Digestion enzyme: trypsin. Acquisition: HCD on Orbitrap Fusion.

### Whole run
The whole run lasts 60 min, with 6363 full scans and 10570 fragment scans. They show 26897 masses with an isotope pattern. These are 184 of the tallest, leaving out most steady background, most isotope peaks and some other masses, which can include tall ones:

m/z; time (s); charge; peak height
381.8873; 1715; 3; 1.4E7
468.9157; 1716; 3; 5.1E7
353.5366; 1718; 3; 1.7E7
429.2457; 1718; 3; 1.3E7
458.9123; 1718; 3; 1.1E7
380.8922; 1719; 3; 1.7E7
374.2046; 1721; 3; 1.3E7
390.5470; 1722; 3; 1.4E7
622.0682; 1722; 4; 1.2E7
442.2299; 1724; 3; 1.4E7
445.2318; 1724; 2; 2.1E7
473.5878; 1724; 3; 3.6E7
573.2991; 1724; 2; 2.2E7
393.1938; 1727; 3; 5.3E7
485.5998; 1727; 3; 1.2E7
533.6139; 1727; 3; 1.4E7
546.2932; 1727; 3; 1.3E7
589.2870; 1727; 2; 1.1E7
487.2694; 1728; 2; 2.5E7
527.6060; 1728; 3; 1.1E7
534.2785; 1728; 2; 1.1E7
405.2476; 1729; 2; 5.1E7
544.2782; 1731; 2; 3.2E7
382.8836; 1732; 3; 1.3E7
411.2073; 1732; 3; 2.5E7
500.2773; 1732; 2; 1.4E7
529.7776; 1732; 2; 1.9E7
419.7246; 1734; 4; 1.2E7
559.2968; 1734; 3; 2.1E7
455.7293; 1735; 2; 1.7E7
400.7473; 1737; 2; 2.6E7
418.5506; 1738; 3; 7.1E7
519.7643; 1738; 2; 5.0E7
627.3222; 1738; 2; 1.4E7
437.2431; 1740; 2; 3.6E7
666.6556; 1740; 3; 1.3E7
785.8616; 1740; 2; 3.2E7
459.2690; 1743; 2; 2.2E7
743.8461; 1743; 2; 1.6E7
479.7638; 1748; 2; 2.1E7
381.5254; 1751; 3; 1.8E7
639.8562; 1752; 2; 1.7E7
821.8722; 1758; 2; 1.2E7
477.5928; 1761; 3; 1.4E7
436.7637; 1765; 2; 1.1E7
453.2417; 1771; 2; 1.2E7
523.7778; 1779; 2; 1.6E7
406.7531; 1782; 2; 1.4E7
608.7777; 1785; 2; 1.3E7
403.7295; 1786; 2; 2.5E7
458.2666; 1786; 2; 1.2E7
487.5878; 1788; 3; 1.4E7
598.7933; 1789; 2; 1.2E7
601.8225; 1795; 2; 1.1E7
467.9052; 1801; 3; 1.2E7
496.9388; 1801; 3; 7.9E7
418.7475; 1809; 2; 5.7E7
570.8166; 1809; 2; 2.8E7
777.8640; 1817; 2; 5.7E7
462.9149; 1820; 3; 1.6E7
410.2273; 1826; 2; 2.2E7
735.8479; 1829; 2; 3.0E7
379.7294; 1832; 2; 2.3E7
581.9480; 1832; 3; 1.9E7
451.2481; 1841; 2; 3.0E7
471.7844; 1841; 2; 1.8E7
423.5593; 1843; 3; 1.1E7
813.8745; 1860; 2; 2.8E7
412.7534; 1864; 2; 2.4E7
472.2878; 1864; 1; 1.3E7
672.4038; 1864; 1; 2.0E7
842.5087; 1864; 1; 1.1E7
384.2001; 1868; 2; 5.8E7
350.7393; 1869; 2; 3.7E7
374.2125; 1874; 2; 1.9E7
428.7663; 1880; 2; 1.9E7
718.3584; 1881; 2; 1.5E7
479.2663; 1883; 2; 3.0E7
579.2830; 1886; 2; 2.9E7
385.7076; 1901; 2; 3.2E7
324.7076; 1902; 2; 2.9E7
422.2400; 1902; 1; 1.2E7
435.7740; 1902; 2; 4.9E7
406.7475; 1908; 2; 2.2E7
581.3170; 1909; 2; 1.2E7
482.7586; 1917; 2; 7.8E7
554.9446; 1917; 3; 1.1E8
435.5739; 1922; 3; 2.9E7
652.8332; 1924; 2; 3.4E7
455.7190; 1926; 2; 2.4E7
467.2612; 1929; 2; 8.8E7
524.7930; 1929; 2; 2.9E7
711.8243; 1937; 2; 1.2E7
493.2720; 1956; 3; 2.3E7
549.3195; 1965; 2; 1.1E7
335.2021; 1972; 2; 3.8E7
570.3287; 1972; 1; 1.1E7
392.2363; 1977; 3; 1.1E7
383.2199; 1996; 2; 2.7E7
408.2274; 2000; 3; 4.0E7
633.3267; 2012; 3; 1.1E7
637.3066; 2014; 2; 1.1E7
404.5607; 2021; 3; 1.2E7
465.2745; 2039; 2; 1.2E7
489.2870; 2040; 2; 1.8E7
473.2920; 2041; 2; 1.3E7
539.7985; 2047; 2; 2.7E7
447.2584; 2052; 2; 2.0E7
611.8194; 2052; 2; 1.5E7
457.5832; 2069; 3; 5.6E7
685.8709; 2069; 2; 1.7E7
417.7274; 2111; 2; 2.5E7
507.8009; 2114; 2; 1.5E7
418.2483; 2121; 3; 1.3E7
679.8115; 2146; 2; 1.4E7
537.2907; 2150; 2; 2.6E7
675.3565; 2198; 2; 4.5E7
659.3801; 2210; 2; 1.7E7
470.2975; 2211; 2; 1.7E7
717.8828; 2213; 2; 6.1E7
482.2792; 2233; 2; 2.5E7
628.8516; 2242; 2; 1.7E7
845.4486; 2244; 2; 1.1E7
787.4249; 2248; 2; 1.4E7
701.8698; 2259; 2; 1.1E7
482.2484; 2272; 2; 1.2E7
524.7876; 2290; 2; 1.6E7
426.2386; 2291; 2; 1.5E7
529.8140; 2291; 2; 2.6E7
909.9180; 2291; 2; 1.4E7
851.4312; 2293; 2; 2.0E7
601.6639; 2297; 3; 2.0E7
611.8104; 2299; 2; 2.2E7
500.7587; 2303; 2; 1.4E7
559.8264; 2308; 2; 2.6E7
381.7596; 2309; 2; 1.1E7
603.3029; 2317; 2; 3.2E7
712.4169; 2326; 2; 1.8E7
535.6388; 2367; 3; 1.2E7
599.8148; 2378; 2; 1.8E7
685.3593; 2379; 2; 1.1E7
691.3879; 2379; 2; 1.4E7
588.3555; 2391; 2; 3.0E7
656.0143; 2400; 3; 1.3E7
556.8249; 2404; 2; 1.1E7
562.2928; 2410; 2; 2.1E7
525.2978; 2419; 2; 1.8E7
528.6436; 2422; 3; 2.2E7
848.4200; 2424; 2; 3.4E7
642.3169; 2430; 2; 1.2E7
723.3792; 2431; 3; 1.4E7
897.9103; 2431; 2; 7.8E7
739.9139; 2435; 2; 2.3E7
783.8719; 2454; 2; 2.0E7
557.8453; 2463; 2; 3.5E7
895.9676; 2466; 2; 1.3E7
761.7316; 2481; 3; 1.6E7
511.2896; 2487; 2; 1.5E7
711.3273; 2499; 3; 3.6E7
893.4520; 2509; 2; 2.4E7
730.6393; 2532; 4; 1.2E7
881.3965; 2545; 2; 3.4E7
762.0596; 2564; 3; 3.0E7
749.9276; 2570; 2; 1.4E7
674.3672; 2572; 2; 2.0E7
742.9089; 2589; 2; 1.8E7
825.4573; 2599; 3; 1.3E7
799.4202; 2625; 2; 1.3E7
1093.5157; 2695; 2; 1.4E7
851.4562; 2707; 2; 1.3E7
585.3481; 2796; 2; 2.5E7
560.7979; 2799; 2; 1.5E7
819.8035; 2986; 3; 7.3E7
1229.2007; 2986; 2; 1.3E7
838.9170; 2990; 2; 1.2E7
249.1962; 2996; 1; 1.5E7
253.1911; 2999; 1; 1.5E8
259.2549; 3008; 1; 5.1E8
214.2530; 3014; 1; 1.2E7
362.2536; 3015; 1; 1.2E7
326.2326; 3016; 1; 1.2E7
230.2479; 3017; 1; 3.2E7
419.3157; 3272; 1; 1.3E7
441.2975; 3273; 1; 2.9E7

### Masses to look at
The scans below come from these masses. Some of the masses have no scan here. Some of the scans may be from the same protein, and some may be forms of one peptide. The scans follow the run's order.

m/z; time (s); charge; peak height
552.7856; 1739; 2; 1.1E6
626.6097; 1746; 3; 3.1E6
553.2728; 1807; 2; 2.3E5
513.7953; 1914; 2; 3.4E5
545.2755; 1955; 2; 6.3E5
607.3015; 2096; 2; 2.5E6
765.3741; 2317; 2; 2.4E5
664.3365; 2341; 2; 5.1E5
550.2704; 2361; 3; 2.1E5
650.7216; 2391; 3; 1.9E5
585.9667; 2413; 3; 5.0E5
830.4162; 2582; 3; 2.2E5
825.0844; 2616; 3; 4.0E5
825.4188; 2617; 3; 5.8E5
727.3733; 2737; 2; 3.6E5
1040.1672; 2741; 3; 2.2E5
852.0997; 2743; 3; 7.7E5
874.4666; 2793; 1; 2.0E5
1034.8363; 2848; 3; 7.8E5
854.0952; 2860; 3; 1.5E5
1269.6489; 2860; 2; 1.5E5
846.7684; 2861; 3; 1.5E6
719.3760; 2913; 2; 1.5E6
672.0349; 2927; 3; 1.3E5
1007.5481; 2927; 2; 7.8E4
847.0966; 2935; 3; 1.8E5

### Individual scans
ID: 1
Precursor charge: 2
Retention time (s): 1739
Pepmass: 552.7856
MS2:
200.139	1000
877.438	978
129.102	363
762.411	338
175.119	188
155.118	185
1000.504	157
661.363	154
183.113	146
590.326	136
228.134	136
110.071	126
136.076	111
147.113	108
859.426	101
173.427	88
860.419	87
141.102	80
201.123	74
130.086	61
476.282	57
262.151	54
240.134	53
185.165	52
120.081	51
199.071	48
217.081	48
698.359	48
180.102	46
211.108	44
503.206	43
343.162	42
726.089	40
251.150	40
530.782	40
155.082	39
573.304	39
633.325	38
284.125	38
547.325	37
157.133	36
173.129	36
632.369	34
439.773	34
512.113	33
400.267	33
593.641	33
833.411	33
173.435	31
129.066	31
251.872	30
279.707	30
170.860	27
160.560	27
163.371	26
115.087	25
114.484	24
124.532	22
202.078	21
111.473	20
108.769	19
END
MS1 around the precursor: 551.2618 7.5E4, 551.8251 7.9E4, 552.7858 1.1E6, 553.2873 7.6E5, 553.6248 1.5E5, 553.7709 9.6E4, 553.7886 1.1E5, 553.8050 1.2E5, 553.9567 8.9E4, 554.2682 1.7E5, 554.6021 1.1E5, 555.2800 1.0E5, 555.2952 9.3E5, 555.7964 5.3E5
Annotation:
* 173.129 = int LS-CO
* 175.119 = y1
* 183.113 = int LS-H2O
* 199.071 = int DT-H2O
* 200.139 = a2
* 201.123 = int LS
* 211.108 = b2-NH3
* 217.081 = int DT
* 228.134 = b2
* 262.151 = y2
* 343.162 = b3
* 476.282 = y4
* 573.304 = y5-NH3
* 590.326 = y5
* 661.363 = y6
* 762.411 = y7
* 859.426 = y8-H2O
* 860.419 = y8-NH3
* 877.438 = y8
Sequences that fit: {"NIDTANTLSR": "toss-up, 50%", "NLDTANTLSR": "toss-up, 50%"}
The sequence fits with Ile and with Leu.

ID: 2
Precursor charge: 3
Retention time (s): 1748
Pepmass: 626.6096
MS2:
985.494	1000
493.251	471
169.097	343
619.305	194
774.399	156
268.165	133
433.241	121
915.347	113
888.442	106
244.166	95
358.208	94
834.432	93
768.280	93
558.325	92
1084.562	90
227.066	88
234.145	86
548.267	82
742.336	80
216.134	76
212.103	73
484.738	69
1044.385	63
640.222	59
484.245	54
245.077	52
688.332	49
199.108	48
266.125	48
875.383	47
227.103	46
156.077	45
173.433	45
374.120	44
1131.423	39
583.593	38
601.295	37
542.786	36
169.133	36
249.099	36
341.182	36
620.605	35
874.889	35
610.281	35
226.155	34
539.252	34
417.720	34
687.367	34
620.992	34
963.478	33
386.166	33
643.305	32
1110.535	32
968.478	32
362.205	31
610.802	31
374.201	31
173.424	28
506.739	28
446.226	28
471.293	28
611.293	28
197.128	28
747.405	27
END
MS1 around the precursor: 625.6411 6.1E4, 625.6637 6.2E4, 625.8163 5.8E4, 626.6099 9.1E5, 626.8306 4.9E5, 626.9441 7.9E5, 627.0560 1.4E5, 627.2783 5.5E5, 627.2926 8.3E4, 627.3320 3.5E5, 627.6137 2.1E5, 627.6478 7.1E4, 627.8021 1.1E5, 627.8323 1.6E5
Annotation:
* 216.134 = y2-H2O
* 227.066 = b2-H2O
* 234.145 = y2
* 245.077 = b2
* 266.125 = y6-NH3^2+
* 362.205 = y4
* 374.120 = b3
* 374.201 = y8^2+
* 417.720 = y9^2+
* 433.241 = y5
* 548.267 = y6
* 583.593 = y16^3+
* 601.295 = y7-H2O
* 610.802 = y12-H2O^2+
* 611.293 = y12-NH3^2+
* 619.305 = y7
* 620.605 = p-H2O^3+
* 640.222 = b5
* 688.332 = y13^2+
* 747.405 = y8
* 768.280 = b6
* 834.432 = y9
* 874.889 = y16^2+
* 875.383 = y16^2+ M+1
* 915.347 = b7
* 963.478 = y10
* 1044.385 = b8
* 1110.535 = y11
* 1131.423 = b9
Sequences that fit: {"[Acetyl]-SDEEHQFESKADAGASK": "near certain, 99%"}

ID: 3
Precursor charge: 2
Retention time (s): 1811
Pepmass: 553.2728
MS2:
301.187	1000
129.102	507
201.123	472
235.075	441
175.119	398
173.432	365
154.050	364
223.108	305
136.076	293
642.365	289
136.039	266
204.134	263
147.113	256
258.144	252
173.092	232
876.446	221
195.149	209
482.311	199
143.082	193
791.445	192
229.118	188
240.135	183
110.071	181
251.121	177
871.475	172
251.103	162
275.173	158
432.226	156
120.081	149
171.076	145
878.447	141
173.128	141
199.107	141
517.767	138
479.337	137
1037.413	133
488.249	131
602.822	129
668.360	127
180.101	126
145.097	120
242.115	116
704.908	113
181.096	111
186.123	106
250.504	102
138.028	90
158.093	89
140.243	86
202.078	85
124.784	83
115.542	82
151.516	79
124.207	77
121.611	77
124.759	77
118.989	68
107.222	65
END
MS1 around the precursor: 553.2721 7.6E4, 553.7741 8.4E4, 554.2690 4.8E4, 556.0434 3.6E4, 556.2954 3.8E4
Annotation:
* 129.102 = y1-H2O
* 147.113 = y1
* 171.076 = b2-CH4SO
* 186.123 = y2-H2O
* 204.134 = y2
* 235.075 = b2
* 242.115 = b3-CH4SO
* 301.187 = y3
* 432.226 = y4
* 642.365 = y6
* 871.475 = y9
Sequences that fit: {"SM[Oxidation]AGTPLMPGK": "near certain, 99%"}

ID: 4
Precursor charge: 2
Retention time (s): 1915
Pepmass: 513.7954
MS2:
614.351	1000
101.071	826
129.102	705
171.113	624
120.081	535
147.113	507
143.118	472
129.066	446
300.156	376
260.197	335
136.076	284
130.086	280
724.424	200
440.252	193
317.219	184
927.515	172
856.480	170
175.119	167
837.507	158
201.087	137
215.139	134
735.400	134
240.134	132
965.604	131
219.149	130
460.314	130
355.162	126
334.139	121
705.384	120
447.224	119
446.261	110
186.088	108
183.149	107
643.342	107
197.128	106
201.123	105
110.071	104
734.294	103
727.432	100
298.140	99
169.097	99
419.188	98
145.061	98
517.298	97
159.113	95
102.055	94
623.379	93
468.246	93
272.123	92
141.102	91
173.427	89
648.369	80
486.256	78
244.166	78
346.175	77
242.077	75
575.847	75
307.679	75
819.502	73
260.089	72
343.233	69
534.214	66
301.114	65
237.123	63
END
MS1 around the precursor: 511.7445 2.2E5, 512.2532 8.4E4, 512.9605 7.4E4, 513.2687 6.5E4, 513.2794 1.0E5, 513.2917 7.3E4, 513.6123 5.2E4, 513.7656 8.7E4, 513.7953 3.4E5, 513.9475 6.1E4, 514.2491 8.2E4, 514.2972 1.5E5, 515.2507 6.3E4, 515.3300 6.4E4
Annotation:
* 102.055 = immonium E
* 129.102 = y1-H2O
* 130.086 = y1-NH3
* 143.118 = a2
* 147.113 = y1
* 171.113 = b2
* 260.197 = y2
* 298.140 = int PAE
* 300.156 = b3
* 307.679 = y6^2+
* 317.219 = y3
* 355.162 = int PAEG
* 446.261 = y4
* 468.246 = int PAEGL
* 517.298 = y5
* 614.351 = y6
* 727.432 = y7
* 856.480 = y8
* 927.515 = y9
Sequences that fit: {"VAEIPAEGLK": "near certain, 99%"}

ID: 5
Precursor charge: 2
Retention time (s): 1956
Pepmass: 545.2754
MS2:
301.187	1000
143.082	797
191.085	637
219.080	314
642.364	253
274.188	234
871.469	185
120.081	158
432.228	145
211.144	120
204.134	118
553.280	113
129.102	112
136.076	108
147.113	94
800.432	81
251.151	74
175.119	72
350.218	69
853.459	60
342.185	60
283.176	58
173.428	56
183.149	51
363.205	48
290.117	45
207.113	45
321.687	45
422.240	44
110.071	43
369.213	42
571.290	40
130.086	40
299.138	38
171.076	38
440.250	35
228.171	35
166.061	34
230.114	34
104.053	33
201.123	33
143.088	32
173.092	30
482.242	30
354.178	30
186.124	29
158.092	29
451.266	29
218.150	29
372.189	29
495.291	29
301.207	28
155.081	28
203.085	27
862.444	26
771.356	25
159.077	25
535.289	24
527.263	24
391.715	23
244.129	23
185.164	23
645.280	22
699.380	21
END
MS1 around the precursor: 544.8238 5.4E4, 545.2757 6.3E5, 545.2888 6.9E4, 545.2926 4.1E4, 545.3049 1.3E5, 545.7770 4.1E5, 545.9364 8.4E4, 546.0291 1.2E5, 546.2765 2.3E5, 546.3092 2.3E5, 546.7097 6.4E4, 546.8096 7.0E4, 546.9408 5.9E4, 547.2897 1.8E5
Relative to scan 3, the neutral mass is about 15.99 Da lighter. Shared peaks include that scan's y1, y2, y3, y4, y6 and y9. Shifted by that mass: scan 3's b2 to 219.080.
Annotation:
* 104.053 = immonium M
* 129.102 = y1-H2O
* 130.086 = y1-NH3
* 147.113 = y1
* 155.081 = int PG
* 159.077 = int GT
* 183.149 = int PL-CO
* 186.124 = y2-H2O
* 191.085 = a2
* 203.085 = int MA
* 204.134 = y2
* 211.144 = int PL
* 219.080 = b2
* 230.114 = int AGT
* 283.176 = y3-H2O
* 290.117 = b3
* 301.187 = y3
* 321.687 = y6^2+
* 342.185 = int PLM
* 363.205 = y7-H2O^2+
* 369.213 = int GTPL
* 391.715 = y8-H2O^2+
* 432.228 = y4
* 642.364 = y6
* 771.356 = b8-H2O
* 800.432 = y8
* 853.459 = y9-H2O
* 871.469 = y9
Sequences that fit: {"SMAGTPLMPGK": "near certain, 99%"}

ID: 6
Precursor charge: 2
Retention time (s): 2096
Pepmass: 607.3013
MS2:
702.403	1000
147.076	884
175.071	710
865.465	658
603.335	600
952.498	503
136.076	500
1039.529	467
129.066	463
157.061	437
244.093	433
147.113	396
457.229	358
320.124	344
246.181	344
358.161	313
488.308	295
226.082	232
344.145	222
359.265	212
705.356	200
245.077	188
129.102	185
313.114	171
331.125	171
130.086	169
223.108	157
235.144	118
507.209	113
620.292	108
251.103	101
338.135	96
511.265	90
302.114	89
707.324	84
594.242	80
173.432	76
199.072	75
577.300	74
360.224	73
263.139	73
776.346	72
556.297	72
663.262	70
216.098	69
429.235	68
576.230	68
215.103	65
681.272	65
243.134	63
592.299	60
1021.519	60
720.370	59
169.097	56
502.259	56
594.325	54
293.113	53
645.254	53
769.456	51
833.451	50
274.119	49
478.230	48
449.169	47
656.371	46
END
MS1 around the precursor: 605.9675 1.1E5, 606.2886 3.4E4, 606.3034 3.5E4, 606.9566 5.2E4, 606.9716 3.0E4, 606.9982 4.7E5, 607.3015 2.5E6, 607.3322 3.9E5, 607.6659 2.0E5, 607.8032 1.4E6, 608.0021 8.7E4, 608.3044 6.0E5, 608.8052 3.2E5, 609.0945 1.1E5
Annotation:
* 129.102 = y1-H2O
* 130.086 = y1-NH3
* 136.076 = immonium Y
* 147.076 = a2
* 147.113 = y1
* 157.061 = b2-H2O
* 175.071 = b2
* 215.103 = int VD
* 223.108 = int SY-CO
* 235.144 = int YV-CO
* 243.134 = int EL
* 244.093 = b3-H2O
* 245.077 = int DE
* 246.181 = y2
* 251.103 = int SY
* 263.139 = int YV
* 320.124 = int SSY-H2O
* 331.125 = b4-H2O
* 338.135 = int SSY
* 344.145 = int VDE
* 358.161 = int DEL
* 359.265 = y3
* 457.229 = int VDEL
* 488.308 = y4
* 507.209 = int YVDE
* 511.265 = y9-H2O^2+
* 603.335 = y5
* 702.403 = y6
* 865.465 = y7
* 952.498 = y8
* 1021.519 = y9-H2O
* 1039.529 = y9
Sequences that fit: {"SSSSYVDELVK": "near certain, 99%"}

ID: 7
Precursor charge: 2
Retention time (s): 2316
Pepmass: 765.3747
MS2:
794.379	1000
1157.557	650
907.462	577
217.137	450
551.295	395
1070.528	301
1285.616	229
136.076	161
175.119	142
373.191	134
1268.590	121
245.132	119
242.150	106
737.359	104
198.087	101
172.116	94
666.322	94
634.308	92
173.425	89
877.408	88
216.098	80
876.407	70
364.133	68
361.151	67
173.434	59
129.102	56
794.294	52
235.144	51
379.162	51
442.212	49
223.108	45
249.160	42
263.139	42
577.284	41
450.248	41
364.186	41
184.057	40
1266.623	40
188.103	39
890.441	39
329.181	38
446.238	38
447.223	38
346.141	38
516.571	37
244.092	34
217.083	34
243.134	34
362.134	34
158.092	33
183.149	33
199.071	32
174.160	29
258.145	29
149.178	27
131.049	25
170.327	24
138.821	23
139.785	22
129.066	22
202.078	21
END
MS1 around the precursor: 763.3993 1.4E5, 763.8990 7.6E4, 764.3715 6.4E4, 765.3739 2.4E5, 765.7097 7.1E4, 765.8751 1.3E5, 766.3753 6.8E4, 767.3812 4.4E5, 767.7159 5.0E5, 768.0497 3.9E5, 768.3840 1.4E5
Annotation:
* 129.066 = int GA
* 136.076 = immonium Y
* 158.092 = y1-NH3
* 175.119 = y1
* 188.103 = int QS-CO
* 198.087 = int QS-H2O
* 199.071 = int DT-H2O
* 216.098 = int QS
* 217.083 = int DT
* 217.137 = a2
* 242.150 = int LQ
* 244.092 = int GAD
* 245.132 = b2
* 329.181 = int LQS
* 361.151 = int QSY-H2O
* 364.186 = int SYI
* 373.191 = b3
* 379.162 = int QSY
* 442.212 = b4-H2O
* 450.248 = y3
* 551.295 = y4
* 634.308 = y11-H2O^2+
* 666.322 = y5
* 737.359 = y6
* 794.379 = y7
* 890.441 = y8-NH3
* 907.462 = y8
* 1070.528 = y9
* 1157.557 = y10
* 1268.590 = y11-NH3
* 1285.616 = y11
Sequences that fit: {"MLQSYIGADTFQR": "near certain, 99%"}

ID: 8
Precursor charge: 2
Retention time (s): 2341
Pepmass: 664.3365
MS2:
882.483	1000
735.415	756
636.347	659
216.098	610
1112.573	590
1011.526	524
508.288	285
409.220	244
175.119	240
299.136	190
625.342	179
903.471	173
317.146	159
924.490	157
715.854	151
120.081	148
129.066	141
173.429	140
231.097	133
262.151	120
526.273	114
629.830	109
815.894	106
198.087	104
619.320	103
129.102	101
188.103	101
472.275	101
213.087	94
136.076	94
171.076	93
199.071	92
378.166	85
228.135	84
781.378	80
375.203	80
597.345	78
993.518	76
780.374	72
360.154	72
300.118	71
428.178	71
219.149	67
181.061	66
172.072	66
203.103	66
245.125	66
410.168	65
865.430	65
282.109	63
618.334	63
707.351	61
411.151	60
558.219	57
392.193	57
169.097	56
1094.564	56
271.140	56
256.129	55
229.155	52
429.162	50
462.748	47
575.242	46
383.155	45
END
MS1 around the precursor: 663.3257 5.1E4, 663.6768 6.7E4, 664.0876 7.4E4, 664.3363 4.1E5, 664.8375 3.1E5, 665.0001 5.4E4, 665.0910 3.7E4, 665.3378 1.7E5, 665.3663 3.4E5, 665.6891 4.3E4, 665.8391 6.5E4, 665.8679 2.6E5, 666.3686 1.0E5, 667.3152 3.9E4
Annotation:
* 120.081 = immonium F
* 175.119 = y1
* 188.103 = a2
* 198.087 = b2-H2O
* 199.071 = b2-NH3
* 203.103 = int TE-CO
* 213.087 = int TE-H2O
* 216.098 = b2
* 228.135 = int VQ
* 231.097 = int TE
* 245.125 = y2-NH3
* 262.151 = y2
* 299.136 = b3-H2O
* 300.118 = b3-NH3
* 317.146 = b3
* 360.154 = int TEF-H2O
* 375.203 = int FVQ
* 378.166 = int TEF
* 392.193 = y3-NH3
* 409.220 = y3
* 428.178 = b4-H2O
* 429.162 = b4-NH3
* 508.288 = y4
* 575.242 = b5-H2O
* 618.334 = y5-H2O
* 619.320 = y5-NH3
* 636.347 = y5
* 735.415 = y6
* 882.483 = y7
* 993.518 = y8-H2O
* 1011.526 = y8
* 1094.564 = y9-H2O
* 1112.573 = y9
Sequences that fit: {"TNTEFVQVFSR": "near certain, 99%"}

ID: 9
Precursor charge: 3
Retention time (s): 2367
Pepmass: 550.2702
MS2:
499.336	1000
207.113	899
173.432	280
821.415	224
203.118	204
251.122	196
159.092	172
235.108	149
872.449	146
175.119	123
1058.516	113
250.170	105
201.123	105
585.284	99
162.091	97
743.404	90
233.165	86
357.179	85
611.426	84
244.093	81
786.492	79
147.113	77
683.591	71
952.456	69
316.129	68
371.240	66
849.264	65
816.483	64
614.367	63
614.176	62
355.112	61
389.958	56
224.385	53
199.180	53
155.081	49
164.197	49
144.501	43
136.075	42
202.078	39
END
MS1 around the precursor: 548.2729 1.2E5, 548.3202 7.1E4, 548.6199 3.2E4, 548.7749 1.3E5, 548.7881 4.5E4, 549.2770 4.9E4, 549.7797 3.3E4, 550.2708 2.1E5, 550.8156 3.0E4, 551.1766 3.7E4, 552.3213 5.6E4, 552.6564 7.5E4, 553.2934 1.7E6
Annotation:
* 147.113 = y1
* 159.092 = immonium W
* 207.113 = a2
* 235.108 = b2
* 244.093 = int DQ
* 250.170 = y4^2+
* 316.129 = int WE
* 357.179 = int LDQ
* 499.336 = y4
* 585.284 = y9-NH3^2+
* 614.367 = y5
* 743.404 = y6
* 872.449 = y7
* 1058.516 = y8
Sequences that fit: {"SFLDQWEEDPRVK": "near certain, 99%"}

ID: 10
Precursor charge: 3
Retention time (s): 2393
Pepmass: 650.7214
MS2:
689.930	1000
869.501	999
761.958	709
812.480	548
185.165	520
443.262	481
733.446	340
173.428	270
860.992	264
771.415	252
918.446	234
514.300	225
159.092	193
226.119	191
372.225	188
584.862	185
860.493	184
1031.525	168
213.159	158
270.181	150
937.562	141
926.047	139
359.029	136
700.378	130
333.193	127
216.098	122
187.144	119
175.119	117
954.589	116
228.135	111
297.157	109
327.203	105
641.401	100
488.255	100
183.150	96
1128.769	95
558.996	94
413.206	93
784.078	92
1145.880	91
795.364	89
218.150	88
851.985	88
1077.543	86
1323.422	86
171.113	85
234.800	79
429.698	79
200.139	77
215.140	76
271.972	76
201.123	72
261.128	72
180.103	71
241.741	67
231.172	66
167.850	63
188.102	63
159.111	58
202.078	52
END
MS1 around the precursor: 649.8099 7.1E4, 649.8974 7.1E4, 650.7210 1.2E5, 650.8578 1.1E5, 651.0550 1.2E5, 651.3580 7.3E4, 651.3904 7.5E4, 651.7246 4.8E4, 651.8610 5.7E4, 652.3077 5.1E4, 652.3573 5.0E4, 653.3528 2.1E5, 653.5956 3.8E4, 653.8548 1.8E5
Annotation:
* 171.113 = int LG
* 175.119 = y1
* 185.165 = a2
* 187.144 = int IT-CO
* 188.102 = int NT-CO
* 200.139 = int LN-CO
* 201.123 = int VT
* 213.159 = b2
* 215.140 = int IT
* 216.098 = int NT
* 228.135 = int LN
* 327.203 = b3
* 584.862 = y11^2+
* 641.401 = y12^2+
* 689.930 = y13^2+
* 733.446 = y14^2+
* 761.958 = y15^2+
* 812.480 = y16^2+
* 860.493 = y17-H2O^2+
* 860.992 = y17-NH3^2+
* 869.501 = y17^2+
* 926.047 = y18^2+
* 937.562 = y9-NH3
* 954.589 = y9
Sequences that fit: {"VLNTGSPITIPVGRVTLGR": "near certain, 99%"}

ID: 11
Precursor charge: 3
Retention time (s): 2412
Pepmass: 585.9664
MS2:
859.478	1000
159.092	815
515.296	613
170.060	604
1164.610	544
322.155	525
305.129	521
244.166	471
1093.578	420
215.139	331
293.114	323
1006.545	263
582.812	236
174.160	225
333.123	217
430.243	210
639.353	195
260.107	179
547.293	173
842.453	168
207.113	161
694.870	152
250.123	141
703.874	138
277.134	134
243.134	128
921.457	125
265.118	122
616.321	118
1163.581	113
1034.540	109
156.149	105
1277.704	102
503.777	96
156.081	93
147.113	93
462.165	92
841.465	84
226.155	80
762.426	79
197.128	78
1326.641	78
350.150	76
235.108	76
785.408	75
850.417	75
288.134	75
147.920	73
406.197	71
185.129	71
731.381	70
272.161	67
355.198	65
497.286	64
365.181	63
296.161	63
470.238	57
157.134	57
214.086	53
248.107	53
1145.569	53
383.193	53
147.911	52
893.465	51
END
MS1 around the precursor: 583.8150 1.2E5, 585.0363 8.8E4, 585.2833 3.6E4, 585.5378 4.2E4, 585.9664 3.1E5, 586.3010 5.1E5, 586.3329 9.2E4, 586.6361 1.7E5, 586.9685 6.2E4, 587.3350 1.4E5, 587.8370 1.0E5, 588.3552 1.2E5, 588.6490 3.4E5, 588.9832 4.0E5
Annotation:
* 147.113 = y1
* 157.134 = int IA-CO
* 159.092 = immonium W
* 185.129 = int IA
* 207.113 = int SF-CO
* 215.139 = int EI-CO
* 226.155 = y2-H2O
* 235.108 = int SF
* 243.134 = int EI
* 244.166 = y2
* 265.118 = int YE-CO
* 272.161 = int IAS
* 293.114 = int YE
* 322.155 = a2
* 350.150 = b2
* 355.198 = y3-NH3
* 406.197 = int YEI
* 430.243 = y7^2+
* 503.777 = y8^2+
* 547.293 = y9^2+
* 582.812 = y10^2+
* 616.321 = int PSRFQ
* 639.353 = y11^2+
* 694.870 = y12-H2O^2+
* 703.874 = y12^2+
* 762.426 = y6
* 785.408 = y13^2+
* 841.465 = y7-H2O
* 842.453 = y7-NH3
* 859.478 = y7
* 1006.545 = y8
* 1093.578 = y9
* 1164.610 = y10
* 1277.704 = y11
Sequences that fit: {"WYEIASFPSRFQPK": "near certain, 99%"}

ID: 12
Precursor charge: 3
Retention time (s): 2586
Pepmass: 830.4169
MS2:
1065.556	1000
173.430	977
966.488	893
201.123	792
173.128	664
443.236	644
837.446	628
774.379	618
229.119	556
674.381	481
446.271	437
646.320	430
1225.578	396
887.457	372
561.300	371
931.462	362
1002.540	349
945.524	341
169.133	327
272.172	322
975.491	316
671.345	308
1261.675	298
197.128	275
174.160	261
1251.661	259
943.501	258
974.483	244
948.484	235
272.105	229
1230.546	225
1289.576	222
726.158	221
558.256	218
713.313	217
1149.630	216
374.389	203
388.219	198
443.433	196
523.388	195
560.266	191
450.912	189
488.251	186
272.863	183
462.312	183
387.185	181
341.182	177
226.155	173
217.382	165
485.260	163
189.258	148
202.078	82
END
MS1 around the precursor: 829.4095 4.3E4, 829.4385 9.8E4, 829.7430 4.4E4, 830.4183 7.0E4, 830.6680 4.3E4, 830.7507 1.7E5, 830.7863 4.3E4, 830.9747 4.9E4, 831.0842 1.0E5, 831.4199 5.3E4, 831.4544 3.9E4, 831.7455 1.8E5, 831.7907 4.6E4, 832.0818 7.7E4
Annotation:
* 173.128 = a2
* 201.123 = b2
* 272.172 = y2
* 341.182 = int PKD
* 443.236 = y4
* 558.256 = y5
* 646.320 = int PKDAAY
* 671.345 = y6
* 931.462 = y8
* 966.488 = b17^2+
* 974.483 = b9
* 1225.578 = y11-CH4SO
* 1289.576 = y11
Sequences that fit: {"SIPKDAAYQIINDELM[Oxidation]LDGNPR": "very likely, 90%"}

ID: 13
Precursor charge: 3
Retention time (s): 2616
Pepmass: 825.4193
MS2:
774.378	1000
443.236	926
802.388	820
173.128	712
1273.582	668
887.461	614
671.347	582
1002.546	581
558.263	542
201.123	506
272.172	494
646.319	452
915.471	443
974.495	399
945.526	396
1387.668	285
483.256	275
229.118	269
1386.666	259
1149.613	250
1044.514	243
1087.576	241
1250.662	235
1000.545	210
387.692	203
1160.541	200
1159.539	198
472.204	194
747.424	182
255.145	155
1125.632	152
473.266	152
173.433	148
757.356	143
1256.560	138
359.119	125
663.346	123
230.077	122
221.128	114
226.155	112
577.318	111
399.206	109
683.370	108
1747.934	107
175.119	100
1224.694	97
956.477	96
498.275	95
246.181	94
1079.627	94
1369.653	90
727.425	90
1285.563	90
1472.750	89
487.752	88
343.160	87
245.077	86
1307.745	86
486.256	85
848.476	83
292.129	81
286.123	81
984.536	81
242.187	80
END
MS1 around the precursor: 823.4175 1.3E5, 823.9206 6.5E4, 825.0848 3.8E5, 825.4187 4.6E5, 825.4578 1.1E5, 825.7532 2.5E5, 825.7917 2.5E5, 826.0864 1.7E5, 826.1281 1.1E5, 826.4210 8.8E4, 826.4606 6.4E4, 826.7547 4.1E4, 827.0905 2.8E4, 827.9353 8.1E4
Annotation:
* 173.128 = a2
* 175.119 = y1
* 201.123 = b2
* 226.155 = int PK
* 229.118 = int LD
* 230.077 = int ND
* 245.077 = int DE
* 255.145 = y2-NH3
* 272.172 = y2
* 292.129 = int YQ
* 343.160 = int IND
* 359.119 = int NDE
* 443.236 = y4
* 472.204 = int INDE
* 483.256 = int PKDAA
* 487.752 = b9^2+
* 558.263 = y5
* 646.319 = int PKDAAY
* 671.347 = y6
* 683.370 = b7
* 802.388 = y7
* 915.471 = y8
* 956.477 = b9-H2O
* 974.495 = b9
* 1044.514 = y9
* 1087.576 = b10
* 1159.539 = y10
* 1160.541 = y10 M+1
* 1256.560 = y11-NH3
* 1273.582 = y11
* 1369.653 = y12-NH3
* 1386.666 = y12
* 1387.668 = y12 M+1
Sequences that fit: {"SIPKDAAYQIINDELMLDGNPR picked at isotope +1": "near certain, 99%"}

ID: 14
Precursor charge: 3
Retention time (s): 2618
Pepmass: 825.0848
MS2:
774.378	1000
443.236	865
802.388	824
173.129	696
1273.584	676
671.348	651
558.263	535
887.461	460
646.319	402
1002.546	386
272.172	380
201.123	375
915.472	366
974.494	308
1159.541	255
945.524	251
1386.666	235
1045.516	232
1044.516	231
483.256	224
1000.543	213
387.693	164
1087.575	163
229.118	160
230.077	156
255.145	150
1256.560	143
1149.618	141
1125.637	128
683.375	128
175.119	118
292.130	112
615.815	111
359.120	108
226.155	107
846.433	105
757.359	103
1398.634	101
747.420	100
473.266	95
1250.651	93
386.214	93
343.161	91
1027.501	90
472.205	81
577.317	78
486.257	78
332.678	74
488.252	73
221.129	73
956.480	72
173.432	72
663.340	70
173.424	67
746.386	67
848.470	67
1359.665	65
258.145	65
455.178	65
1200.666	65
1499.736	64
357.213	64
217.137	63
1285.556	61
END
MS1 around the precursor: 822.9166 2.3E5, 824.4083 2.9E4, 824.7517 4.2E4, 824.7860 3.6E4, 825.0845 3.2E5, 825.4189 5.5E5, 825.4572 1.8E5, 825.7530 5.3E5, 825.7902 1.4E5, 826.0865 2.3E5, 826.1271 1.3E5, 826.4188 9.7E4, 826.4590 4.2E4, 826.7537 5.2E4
Against scan 12, the neutral mass is about 16.00 Da lighter. Recurring here: scan 12's b2, b9, y2, y4, y5 and y6. Shifted by that mass: scan 12's y8 to 915.472, y11 to 1273.584.
Annotation:
* 173.129 = a2
* 175.119 = y1
* 201.123 = b2
* 226.155 = int PK
* 230.077 = int ND
* 255.145 = y2-NH3
* 272.172 = y2
* 292.130 = int YQ
* 343.161 = int IND
* 359.120 = int NDE
* 386.214 = y3
* 443.236 = y4
* 472.205 = int INDE
* 483.256 = int PKDAA
* 558.263 = y5
* 646.319 = int PKDAAY
* 671.348 = y6
* 683.375 = b7
* 802.388 = y7
* 846.433 = b8
* 915.472 = y8
* 956.480 = b9-H2O
* 974.494 = b9
* 1044.516 = y9
* 1045.516 = y9 M+1
* 1087.575 = b10
* 1159.541 = y10
* 1200.666 = b11
* 1256.560 = y11-NH3
* 1273.584 = y11
* 1386.666 = y12
Sequences that fit: {"SIPKDAAYQIINDELMLDGNPR": "near certain, 99%"}
Probable co-eluting peptide: VETGVLKPGMLVTFGPTGLTTEVK (3+, m/z 825.46): b2 229.118, b5 486.257, y5 577.317, y7 747.420, y8 848.470, y9 945.524, y10 1002.546, b11 1125.637, y11 1149.618

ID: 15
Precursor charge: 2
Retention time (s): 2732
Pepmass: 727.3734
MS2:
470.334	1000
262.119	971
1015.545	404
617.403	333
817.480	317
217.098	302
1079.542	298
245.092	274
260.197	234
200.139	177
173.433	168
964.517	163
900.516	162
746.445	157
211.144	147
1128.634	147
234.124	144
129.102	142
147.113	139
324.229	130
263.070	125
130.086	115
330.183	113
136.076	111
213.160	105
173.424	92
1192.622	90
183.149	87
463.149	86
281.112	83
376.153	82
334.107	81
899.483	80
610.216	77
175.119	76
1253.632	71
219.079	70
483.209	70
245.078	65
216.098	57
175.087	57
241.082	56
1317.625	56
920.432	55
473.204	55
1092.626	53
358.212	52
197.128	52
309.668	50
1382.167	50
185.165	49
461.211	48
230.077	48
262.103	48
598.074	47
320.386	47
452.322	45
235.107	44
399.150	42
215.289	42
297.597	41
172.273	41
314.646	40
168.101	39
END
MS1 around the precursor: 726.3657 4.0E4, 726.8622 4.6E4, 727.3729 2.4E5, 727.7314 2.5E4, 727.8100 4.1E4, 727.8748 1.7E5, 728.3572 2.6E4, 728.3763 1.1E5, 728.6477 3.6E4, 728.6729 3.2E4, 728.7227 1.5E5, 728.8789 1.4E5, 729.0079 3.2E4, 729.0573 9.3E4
Annotation:
* 129.102 = y1-H2O
* 130.086 = y1-NH3
* 147.113 = y1
* 183.149 = int PL-CO
* 211.144 = int PL
* 219.079 = int M[Oxidation]A
* 234.124 = a2
* 245.092 = b2-NH3
* 260.197 = y2
* 262.119 = b2
* 263.070 = int DM[Oxidation]
* 324.229 = int PLL
* 334.107 = int DM[Oxidation]A
* 358.212 = int FPL
* 376.153 = int IDM[Oxidation]
* 452.322 = y4-H2O
* 463.149 = int DM[Oxidation]AE
* 470.334 = y4
* 473.204 = b4-NH3
* 617.403 = y5
* 746.445 = y6
* 817.480 = y7
* 900.516 = y8-CH4SO
* 964.517 = y8
* 1015.545 = y9-CH4SO
* 1079.542 = y9
* 1128.634 = y10-CH4SO
* 1192.622 = y10
Sequences that fit: {"FNIDM[Oxidation]AEFPLLK": "near certain, 99%"}

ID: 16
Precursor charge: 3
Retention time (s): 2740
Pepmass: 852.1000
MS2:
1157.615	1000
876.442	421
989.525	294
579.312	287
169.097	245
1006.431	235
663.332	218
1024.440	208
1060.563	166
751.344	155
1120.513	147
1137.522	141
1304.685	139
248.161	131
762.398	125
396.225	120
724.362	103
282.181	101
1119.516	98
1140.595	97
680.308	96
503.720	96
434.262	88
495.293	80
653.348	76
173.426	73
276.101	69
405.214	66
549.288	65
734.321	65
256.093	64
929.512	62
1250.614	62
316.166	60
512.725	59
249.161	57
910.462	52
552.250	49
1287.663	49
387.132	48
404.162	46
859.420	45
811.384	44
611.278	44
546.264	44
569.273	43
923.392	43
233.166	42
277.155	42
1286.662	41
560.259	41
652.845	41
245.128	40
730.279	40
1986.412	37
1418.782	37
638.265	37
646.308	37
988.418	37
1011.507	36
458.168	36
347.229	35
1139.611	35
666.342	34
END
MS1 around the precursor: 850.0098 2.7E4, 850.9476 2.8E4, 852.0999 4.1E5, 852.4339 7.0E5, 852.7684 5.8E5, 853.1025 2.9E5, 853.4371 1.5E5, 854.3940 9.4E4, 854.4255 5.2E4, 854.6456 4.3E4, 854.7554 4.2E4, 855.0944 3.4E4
Annotation:
* 169.097 = int PA
* 245.128 = int FP
* 248.161 = y2
* 249.161 = a2
* 276.101 = int QM[Oxidation]
* 277.155 = b2
* 282.181 = int PAI
* 316.166 = int FPA
* 347.229 = y3
* 396.225 = int PAIN
* 404.162 = int QM[Oxidation]Q
* 405.214 = b3
* 434.262 = y4
* 495.293 = int PAINV
* 549.288 = y5
* 552.250 = b4
* 579.312 = y11^2+
* 646.308 = y6-NH3
* 652.845 = y12^2+
* 663.332 = y6
* 680.308 = b5
* 762.398 = y7
* 859.420 = y8-NH3
* 876.442 = y8
* 989.525 = y9
* 1006.431 = b9-H2O
* 1024.440 = b9
* 1060.563 = y10
* 1119.516 = b10-H2O
* 1137.522 = b10
* 1139.611 = y11-H2O
* 1140.595 = y11-NH3
* 1157.615 = y11
* 1250.614 = b11
* 1286.662 = y12-H2O
* 1287.663 = y12-NH3
* 1304.685 = y12
Sequences that fit: {"LYQM[Oxidation]QESGALLFPAINVNDSVTK": "near certain, 99%"}

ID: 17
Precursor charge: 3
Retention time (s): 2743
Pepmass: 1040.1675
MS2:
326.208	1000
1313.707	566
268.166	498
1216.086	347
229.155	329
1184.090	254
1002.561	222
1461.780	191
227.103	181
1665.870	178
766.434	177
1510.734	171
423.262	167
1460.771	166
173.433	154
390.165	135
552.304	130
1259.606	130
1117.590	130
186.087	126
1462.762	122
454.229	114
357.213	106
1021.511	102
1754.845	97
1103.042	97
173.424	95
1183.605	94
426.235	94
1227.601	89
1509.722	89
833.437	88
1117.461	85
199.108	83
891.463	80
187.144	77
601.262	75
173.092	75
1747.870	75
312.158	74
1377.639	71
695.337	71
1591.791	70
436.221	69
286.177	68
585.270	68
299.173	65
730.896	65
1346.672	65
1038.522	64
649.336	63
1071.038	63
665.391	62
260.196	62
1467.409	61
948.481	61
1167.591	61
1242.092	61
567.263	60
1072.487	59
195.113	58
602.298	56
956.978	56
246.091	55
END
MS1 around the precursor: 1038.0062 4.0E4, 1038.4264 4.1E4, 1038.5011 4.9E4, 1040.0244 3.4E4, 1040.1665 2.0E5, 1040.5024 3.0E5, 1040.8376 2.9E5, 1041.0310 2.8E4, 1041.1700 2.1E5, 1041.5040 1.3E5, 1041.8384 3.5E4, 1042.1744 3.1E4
Annotation:
* 173.092 = b2
* 260.196 = y2
* 268.166 = b3-H2O
* 286.177 = b3
* 299.173 = int IAN
* 312.158 = int PVD
* 357.213 = b4
* 390.165 = int PEY
* 423.262 = y3
* 454.229 = b5-NH3
* 552.304 = y4
* 585.270 = b6-NH3
* 602.298 = b6
* 649.336 = int PVDHVT
* 665.391 = y5
* 730.896 = y12^2+
* 766.434 = y6
* 956.978 = y16^2+
* 1002.561 = y8
* 1117.590 = y9
* 1313.707 = y11
* 1460.771 = y12
* 1461.780 = y12 M+1
Sequences that fit: {"ATIANMSPEYGATM[Oxidation]GFFPVDHVTLEYLK": "near certain, 99%"}

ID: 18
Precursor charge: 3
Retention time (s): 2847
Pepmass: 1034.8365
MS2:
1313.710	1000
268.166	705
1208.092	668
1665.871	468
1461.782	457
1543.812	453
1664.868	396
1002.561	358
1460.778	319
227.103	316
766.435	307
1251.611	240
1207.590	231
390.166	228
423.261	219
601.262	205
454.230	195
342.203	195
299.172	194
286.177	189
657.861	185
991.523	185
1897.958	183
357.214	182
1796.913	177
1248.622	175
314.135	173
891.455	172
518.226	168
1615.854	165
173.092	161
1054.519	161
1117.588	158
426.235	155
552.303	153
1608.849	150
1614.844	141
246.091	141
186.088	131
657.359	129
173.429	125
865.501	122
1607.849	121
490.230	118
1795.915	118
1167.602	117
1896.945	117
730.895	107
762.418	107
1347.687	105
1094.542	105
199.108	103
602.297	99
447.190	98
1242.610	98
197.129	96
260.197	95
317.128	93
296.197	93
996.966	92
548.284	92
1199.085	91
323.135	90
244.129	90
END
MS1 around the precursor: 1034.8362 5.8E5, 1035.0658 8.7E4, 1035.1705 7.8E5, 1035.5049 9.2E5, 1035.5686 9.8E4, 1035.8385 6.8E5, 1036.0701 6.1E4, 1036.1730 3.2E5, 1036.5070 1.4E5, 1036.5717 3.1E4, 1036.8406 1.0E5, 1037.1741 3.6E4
Compared with scan 17, this peptide measures about 15.99 Da lighter. The peaks in common include scan 17's y3, y4, y6, y8, y9, y11, y12 and y12^2+.
Annotation:
* 173.092 = b2
* 186.088 = int AN
* 197.129 = int PV
* 199.108 = int PE-CO
* 227.103 = int PE
* 246.091 = int NM
* 260.197 = y2
* 268.166 = b3-H2O
* 286.177 = b3
* 299.172 = int IAN
* 314.135 = int SPE
* 317.128 = int ANM
* 357.214 = b4
* 390.166 = int PEY
* 423.261 = y3
* 447.190 = int PEYG
* 454.230 = b5-NH3
* 518.226 = int PEYGA
* 548.284 = int PVDHV
* 552.303 = y4
* 602.297 = b6
* 657.359 = y11^2+
* 657.861 = y11^2+ M+1
* 730.895 = y12^2+
* 766.435 = y6
* 865.501 = y7
* 1002.561 = y8
* 1094.542 = y19^2+
* 1117.588 = y9
* 1199.085 = y21-NH3^2+
* 1207.590 = y21^2+
* 1313.710 = y11
* 1460.778 = y12
* 1461.782 = y12 M+1
* 1607.849 = y13
* 1608.849 = y13 M+1
* 1664.868 = y14
* 1665.871 = y14 M+1
* 1795.915 = y15
* 1796.913 = y15 M+1
* 1896.945 = y16
* 1897.958 = y16 M+1
Sequences that fit: {"ATIANMSPEYGATMGFFPVDHVTLEYLK": "near certain, 99%"}

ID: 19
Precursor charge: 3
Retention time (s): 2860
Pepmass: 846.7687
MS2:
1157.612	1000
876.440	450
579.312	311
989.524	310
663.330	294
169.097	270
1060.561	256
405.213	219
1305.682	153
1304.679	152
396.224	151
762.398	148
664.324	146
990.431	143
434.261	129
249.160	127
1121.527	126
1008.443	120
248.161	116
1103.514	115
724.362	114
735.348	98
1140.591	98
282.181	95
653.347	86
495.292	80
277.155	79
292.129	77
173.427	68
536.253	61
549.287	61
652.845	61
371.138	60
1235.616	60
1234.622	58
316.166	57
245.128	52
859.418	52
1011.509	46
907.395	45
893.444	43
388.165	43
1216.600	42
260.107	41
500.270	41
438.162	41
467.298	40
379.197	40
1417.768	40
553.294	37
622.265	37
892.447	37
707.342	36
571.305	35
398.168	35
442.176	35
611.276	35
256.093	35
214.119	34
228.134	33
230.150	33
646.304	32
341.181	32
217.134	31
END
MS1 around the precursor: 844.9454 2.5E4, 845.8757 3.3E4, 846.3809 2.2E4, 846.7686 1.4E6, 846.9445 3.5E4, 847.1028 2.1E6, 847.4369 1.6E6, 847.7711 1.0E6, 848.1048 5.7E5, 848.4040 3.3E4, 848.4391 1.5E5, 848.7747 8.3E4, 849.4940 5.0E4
Relative to scan 16, this peptide measures about 15.99 Da lighter. Recurring here: that scan's y7, y8, y9, y10, y11, y11^2+, y12 and y12^2+. Shifted by that mass: scan 16's b4 to 536.253, b9 to 1008.443, b10 to 1121.527, b11 to 1234.622.
Annotation:
* 169.097 = int PA
* 214.119 = int NV
* 217.134 = int FP-CO
* 228.134 = int IN
* 230.150 = y2-H2O
* 245.128 = int FP
* 248.161 = y2
* 249.160 = a2
* 260.107 = int QM
* 277.155 = b2
* 282.181 = int PAI
* 292.129 = int YQ
* 316.166 = int FPA
* 388.165 = int QMQ
* 396.224 = int PAIN
* 405.213 = b3
* 434.261 = y4
* 495.292 = int PAINV
* 536.253 = b4
* 549.287 = y5
* 579.312 = y11^2+
* 646.304 = b5-H2O
* 652.845 = y12^2+
* 653.347 = y12^2+ M+1
* 663.330 = y6
* 762.398 = y7
* 859.418 = y8-NH3
* 876.440 = y8
* 989.524 = y9
* 990.431 = b9-H2O
* 1008.443 = b9
* 1060.561 = y10
* 1103.514 = b10-H2O
* 1121.527 = b10
* 1140.591 = y11-NH3
* 1157.612 = y11
* 1216.600 = b11-H2O
* 1234.622 = b11
* 1235.616 = b11 M+1
* 1304.679 = y12
* 1305.682 = y12 M+1
* 1417.768 = y13
Sequences that fit: {"LYQMQESGALLFPAINVNDSVTK": "near certain, 99%"}

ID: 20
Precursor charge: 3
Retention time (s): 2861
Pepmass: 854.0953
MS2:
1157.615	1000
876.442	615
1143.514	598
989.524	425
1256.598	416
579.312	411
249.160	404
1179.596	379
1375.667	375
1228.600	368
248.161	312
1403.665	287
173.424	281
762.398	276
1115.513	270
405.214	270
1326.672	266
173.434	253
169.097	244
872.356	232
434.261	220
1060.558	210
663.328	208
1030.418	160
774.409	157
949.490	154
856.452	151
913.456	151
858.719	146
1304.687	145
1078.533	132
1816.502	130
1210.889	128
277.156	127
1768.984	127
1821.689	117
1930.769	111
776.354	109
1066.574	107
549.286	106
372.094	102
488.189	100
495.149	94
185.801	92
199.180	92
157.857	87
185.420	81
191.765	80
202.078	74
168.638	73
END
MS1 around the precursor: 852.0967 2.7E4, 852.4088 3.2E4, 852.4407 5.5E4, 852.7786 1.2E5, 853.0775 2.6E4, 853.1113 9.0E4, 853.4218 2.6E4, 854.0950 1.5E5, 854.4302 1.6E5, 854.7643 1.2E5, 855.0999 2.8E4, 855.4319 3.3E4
Against scan 19, this peptide measures about 21.98 Da heavier. Shared peaks include scan 19's y6, y7, y8, y9, y10, y11, y11^2+ and y12. Moved by the same mass: scan 19's b9 to 1030.418, b10 to 1143.514, b11 to 1256.598.
Annotation:
* 169.097 = int PA
* 248.161 = y2
* 249.160 = a2
* 277.156 = b2
* 405.214 = b3
* 434.261 = y4
* 549.286 = y5
* 579.312 = y11^2+
* 663.328 = y6
* 762.398 = y7
* 876.442 = y8
* 989.524 = y9
* 1030.418 = b9
* 1060.558 = y10
* 1078.533 = y20^2+
* 1115.513 = a10
* 1143.514 = b10
* 1157.615 = y11
* 1228.600 = a11
* 1256.598 = b11
* 1304.687 = y12
* 1375.667 = a12
* 1403.665 = b12
Sequences that fit: {"LYQMQESGALLFPAINVNDSVTK plus a sodium ion in place of a proton (+21.982 Da), site not determined": "very likely, 90%"}

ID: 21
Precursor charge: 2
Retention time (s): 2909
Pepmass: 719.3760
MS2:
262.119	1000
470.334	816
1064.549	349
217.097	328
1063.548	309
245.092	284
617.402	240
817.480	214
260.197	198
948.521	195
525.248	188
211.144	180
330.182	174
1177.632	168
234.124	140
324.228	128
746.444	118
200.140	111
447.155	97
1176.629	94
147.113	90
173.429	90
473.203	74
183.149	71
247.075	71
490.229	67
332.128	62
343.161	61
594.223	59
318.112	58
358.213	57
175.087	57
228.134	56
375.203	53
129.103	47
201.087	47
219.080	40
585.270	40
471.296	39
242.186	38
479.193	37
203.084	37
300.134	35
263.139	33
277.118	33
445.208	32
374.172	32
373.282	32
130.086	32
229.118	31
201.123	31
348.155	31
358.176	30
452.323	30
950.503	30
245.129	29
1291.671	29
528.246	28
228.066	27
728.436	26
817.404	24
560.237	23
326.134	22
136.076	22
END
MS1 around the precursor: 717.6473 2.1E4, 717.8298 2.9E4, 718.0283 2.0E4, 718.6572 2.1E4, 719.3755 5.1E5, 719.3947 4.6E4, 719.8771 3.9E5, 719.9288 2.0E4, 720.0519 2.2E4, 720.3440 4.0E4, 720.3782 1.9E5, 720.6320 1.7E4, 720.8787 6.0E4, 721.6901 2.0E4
Relative to scan 15, this peptide measures about 15.99 Da lighter. Shared peaks include scan 15's b2, y1, y2, y4, y5, y6 and y7. Shifted by that mass: that scan's y8 to 948.521, y9 to 1063.548, y10 to 1176.629.
Annotation:
* 129.103 = y1-H2O
* 130.086 = y1-NH3
* 147.113 = y1
* 183.149 = int PL-CO
* 200.140 = int NI-CO
* 201.087 = int AE
* 201.123 = int ID-CO
* 203.084 = int MA
* 211.144 = int PL
* 219.080 = int DM-CO
* 228.134 = int NI
* 229.118 = int ID
* 234.124 = a2
* 242.186 = y2-H2O
* 245.092 = b2-NH3
* 245.129 = int FP
* 247.075 = int DM
* 260.197 = y2
* 262.119 = b2
* 277.118 = int EF
* 318.112 = int DMA
* 324.228 = int PLL
* 332.128 = int MAE
* 343.161 = int NID
* 348.155 = int AEF
* 358.176 = b3-NH3
* 358.213 = int FPL
* 373.282 = y3
* 374.172 = int EFP
* 375.203 = b3
* 445.208 = int AEFP
* 447.155 = int DMAE
* 452.323 = y4-H2O
* 470.334 = y4
* 471.296 = int FPLL
* 473.203 = b4-NH3
* 479.193 = int MAEF
* 490.229 = b4
* 617.402 = y5
* 728.436 = y6-H2O
* 746.444 = y6
* 817.480 = y7
* 948.521 = y8
* 1063.548 = y9
* 1064.549 = y9 M+1
* 1176.629 = y10
Sequences that fit: {"FNIDMAEFPLLK": "near certain, 99%"}

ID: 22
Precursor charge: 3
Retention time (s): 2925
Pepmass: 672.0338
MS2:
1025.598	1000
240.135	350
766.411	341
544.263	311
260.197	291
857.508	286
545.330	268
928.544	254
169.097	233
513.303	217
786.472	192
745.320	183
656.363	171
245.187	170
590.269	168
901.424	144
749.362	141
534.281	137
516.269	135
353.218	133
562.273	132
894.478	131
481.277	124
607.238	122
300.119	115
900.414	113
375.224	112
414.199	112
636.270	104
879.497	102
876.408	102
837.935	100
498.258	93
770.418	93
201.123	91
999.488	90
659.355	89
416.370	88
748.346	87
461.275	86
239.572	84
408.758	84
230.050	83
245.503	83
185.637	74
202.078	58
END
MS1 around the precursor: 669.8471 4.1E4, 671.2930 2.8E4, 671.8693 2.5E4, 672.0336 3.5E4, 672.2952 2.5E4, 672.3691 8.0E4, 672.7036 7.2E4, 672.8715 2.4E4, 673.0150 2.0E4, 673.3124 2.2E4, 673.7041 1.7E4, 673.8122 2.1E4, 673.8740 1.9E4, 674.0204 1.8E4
Annotation:
* 169.097 = int PA
* 240.135 = int PAA
* 260.197 = y2
* 300.119 = b3-H2O
* 353.218 = int LPAA
* 375.224 = y3
* 414.199 = int QGID
* 481.277 = int PAALQ
* 513.303 = y10^2+
* 545.330 = y5
* 607.238 = b6
* 656.363 = y6-NH3
* 745.320 = b8-H2O
* 786.472 = y7
* 857.508 = y8
* 876.408 = b9
* 928.544 = y9
* 1025.598 = y10
Sequences that fit: {"TSEMSAVGLLPAALQGIDIK": "very likely, 90%"}

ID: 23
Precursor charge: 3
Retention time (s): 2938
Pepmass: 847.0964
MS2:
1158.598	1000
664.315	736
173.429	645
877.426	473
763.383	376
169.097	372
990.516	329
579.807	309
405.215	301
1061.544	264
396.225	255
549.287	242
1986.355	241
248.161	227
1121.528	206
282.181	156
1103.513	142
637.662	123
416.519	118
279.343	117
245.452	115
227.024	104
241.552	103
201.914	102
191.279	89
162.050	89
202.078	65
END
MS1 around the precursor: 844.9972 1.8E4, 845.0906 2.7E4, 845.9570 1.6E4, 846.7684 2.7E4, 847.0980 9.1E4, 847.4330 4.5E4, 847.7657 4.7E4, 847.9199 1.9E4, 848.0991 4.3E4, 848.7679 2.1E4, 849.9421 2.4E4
Against scan 19, this peptide measures about 0.98 Da heavier. Recurring here: scan 19's b3, b10, y2 and y5. Moved by the same mass: scan 19's y7 to 763.383, y8 to 877.426, y9 to 990.516, y10 to 1061.544, y11 to 1158.598.
Annotation:
* 169.097 = int PA
* 248.161 = y2
* 282.181 = int PAI
* 396.225 = int PAIN
* 405.215 = b3
* 549.287 = y5
* 579.807 = y11^2+
* 664.315 = b5
* 763.383 = y7
* 877.426 = y8
* 990.516 = y9
* 1061.544 = y10
* 1103.513 = b10-H2O
* 1121.528 = b10
* 1158.598 = y11
Sequences that fit: {"LYQMQESGALLFPAINVN[Deamidated]DSVTK": "very likely, 90%"}

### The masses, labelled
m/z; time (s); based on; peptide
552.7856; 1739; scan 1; NIDTANTLSR (I or L uncertain)
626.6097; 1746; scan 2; [Acetyl]-SDEEHQFESKADAGASK
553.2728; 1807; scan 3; SM[Oxidation]AGTPLMPGK
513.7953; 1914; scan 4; VAEIPAEGLK
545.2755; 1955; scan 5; SMAGTPLMPGK
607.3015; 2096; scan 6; SSSSYVDELVK
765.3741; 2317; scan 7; MLQSYIGADTFQR
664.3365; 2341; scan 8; TNTEFVQVFSR
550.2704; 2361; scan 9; SFLDQWEEDPRVK
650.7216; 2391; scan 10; VLNTGSPITIPVGRVTLGR
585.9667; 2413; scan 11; WYEIASFPSRFQPK
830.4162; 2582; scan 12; SIPKDAAYQIINDELM[Oxidation]LDGNPR
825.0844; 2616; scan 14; SIPKDAAYQIINDELMLDGNPR
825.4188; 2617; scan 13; SIPKDAAYQIINDELMLDGNPR picked at isotope +1
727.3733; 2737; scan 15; FNIDM[Oxidation]AEFPLLK
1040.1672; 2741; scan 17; ATIANMSPEYGATM[Oxidation]GFFPVDHVTLEYLK
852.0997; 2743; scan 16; LYQM[Oxidation]QESGALLFPAINVNDSVTK
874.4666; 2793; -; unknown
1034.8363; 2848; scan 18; ATIANMSPEYGATMGFFPVDHVTLEYLK
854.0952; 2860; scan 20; LYQMQESGALLFPAINVNDSVTK, carrying a sodium ion in place of a proton (+21.982 Da) at an undetermined site
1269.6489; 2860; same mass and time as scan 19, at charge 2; LYQMQESGALLFPAINVNDSVTK
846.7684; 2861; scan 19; LYQMQESGALLFPAINVNDSVTK
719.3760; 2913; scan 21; FNIDMAEFPLLK
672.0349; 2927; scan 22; TSEMSAVGLLPAALQGIDIK
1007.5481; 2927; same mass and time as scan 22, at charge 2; TSEMSAVGLLPAALQGIDIK
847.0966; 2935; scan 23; LYQMQESGALLFPAINVN[Deamidated]DSVTK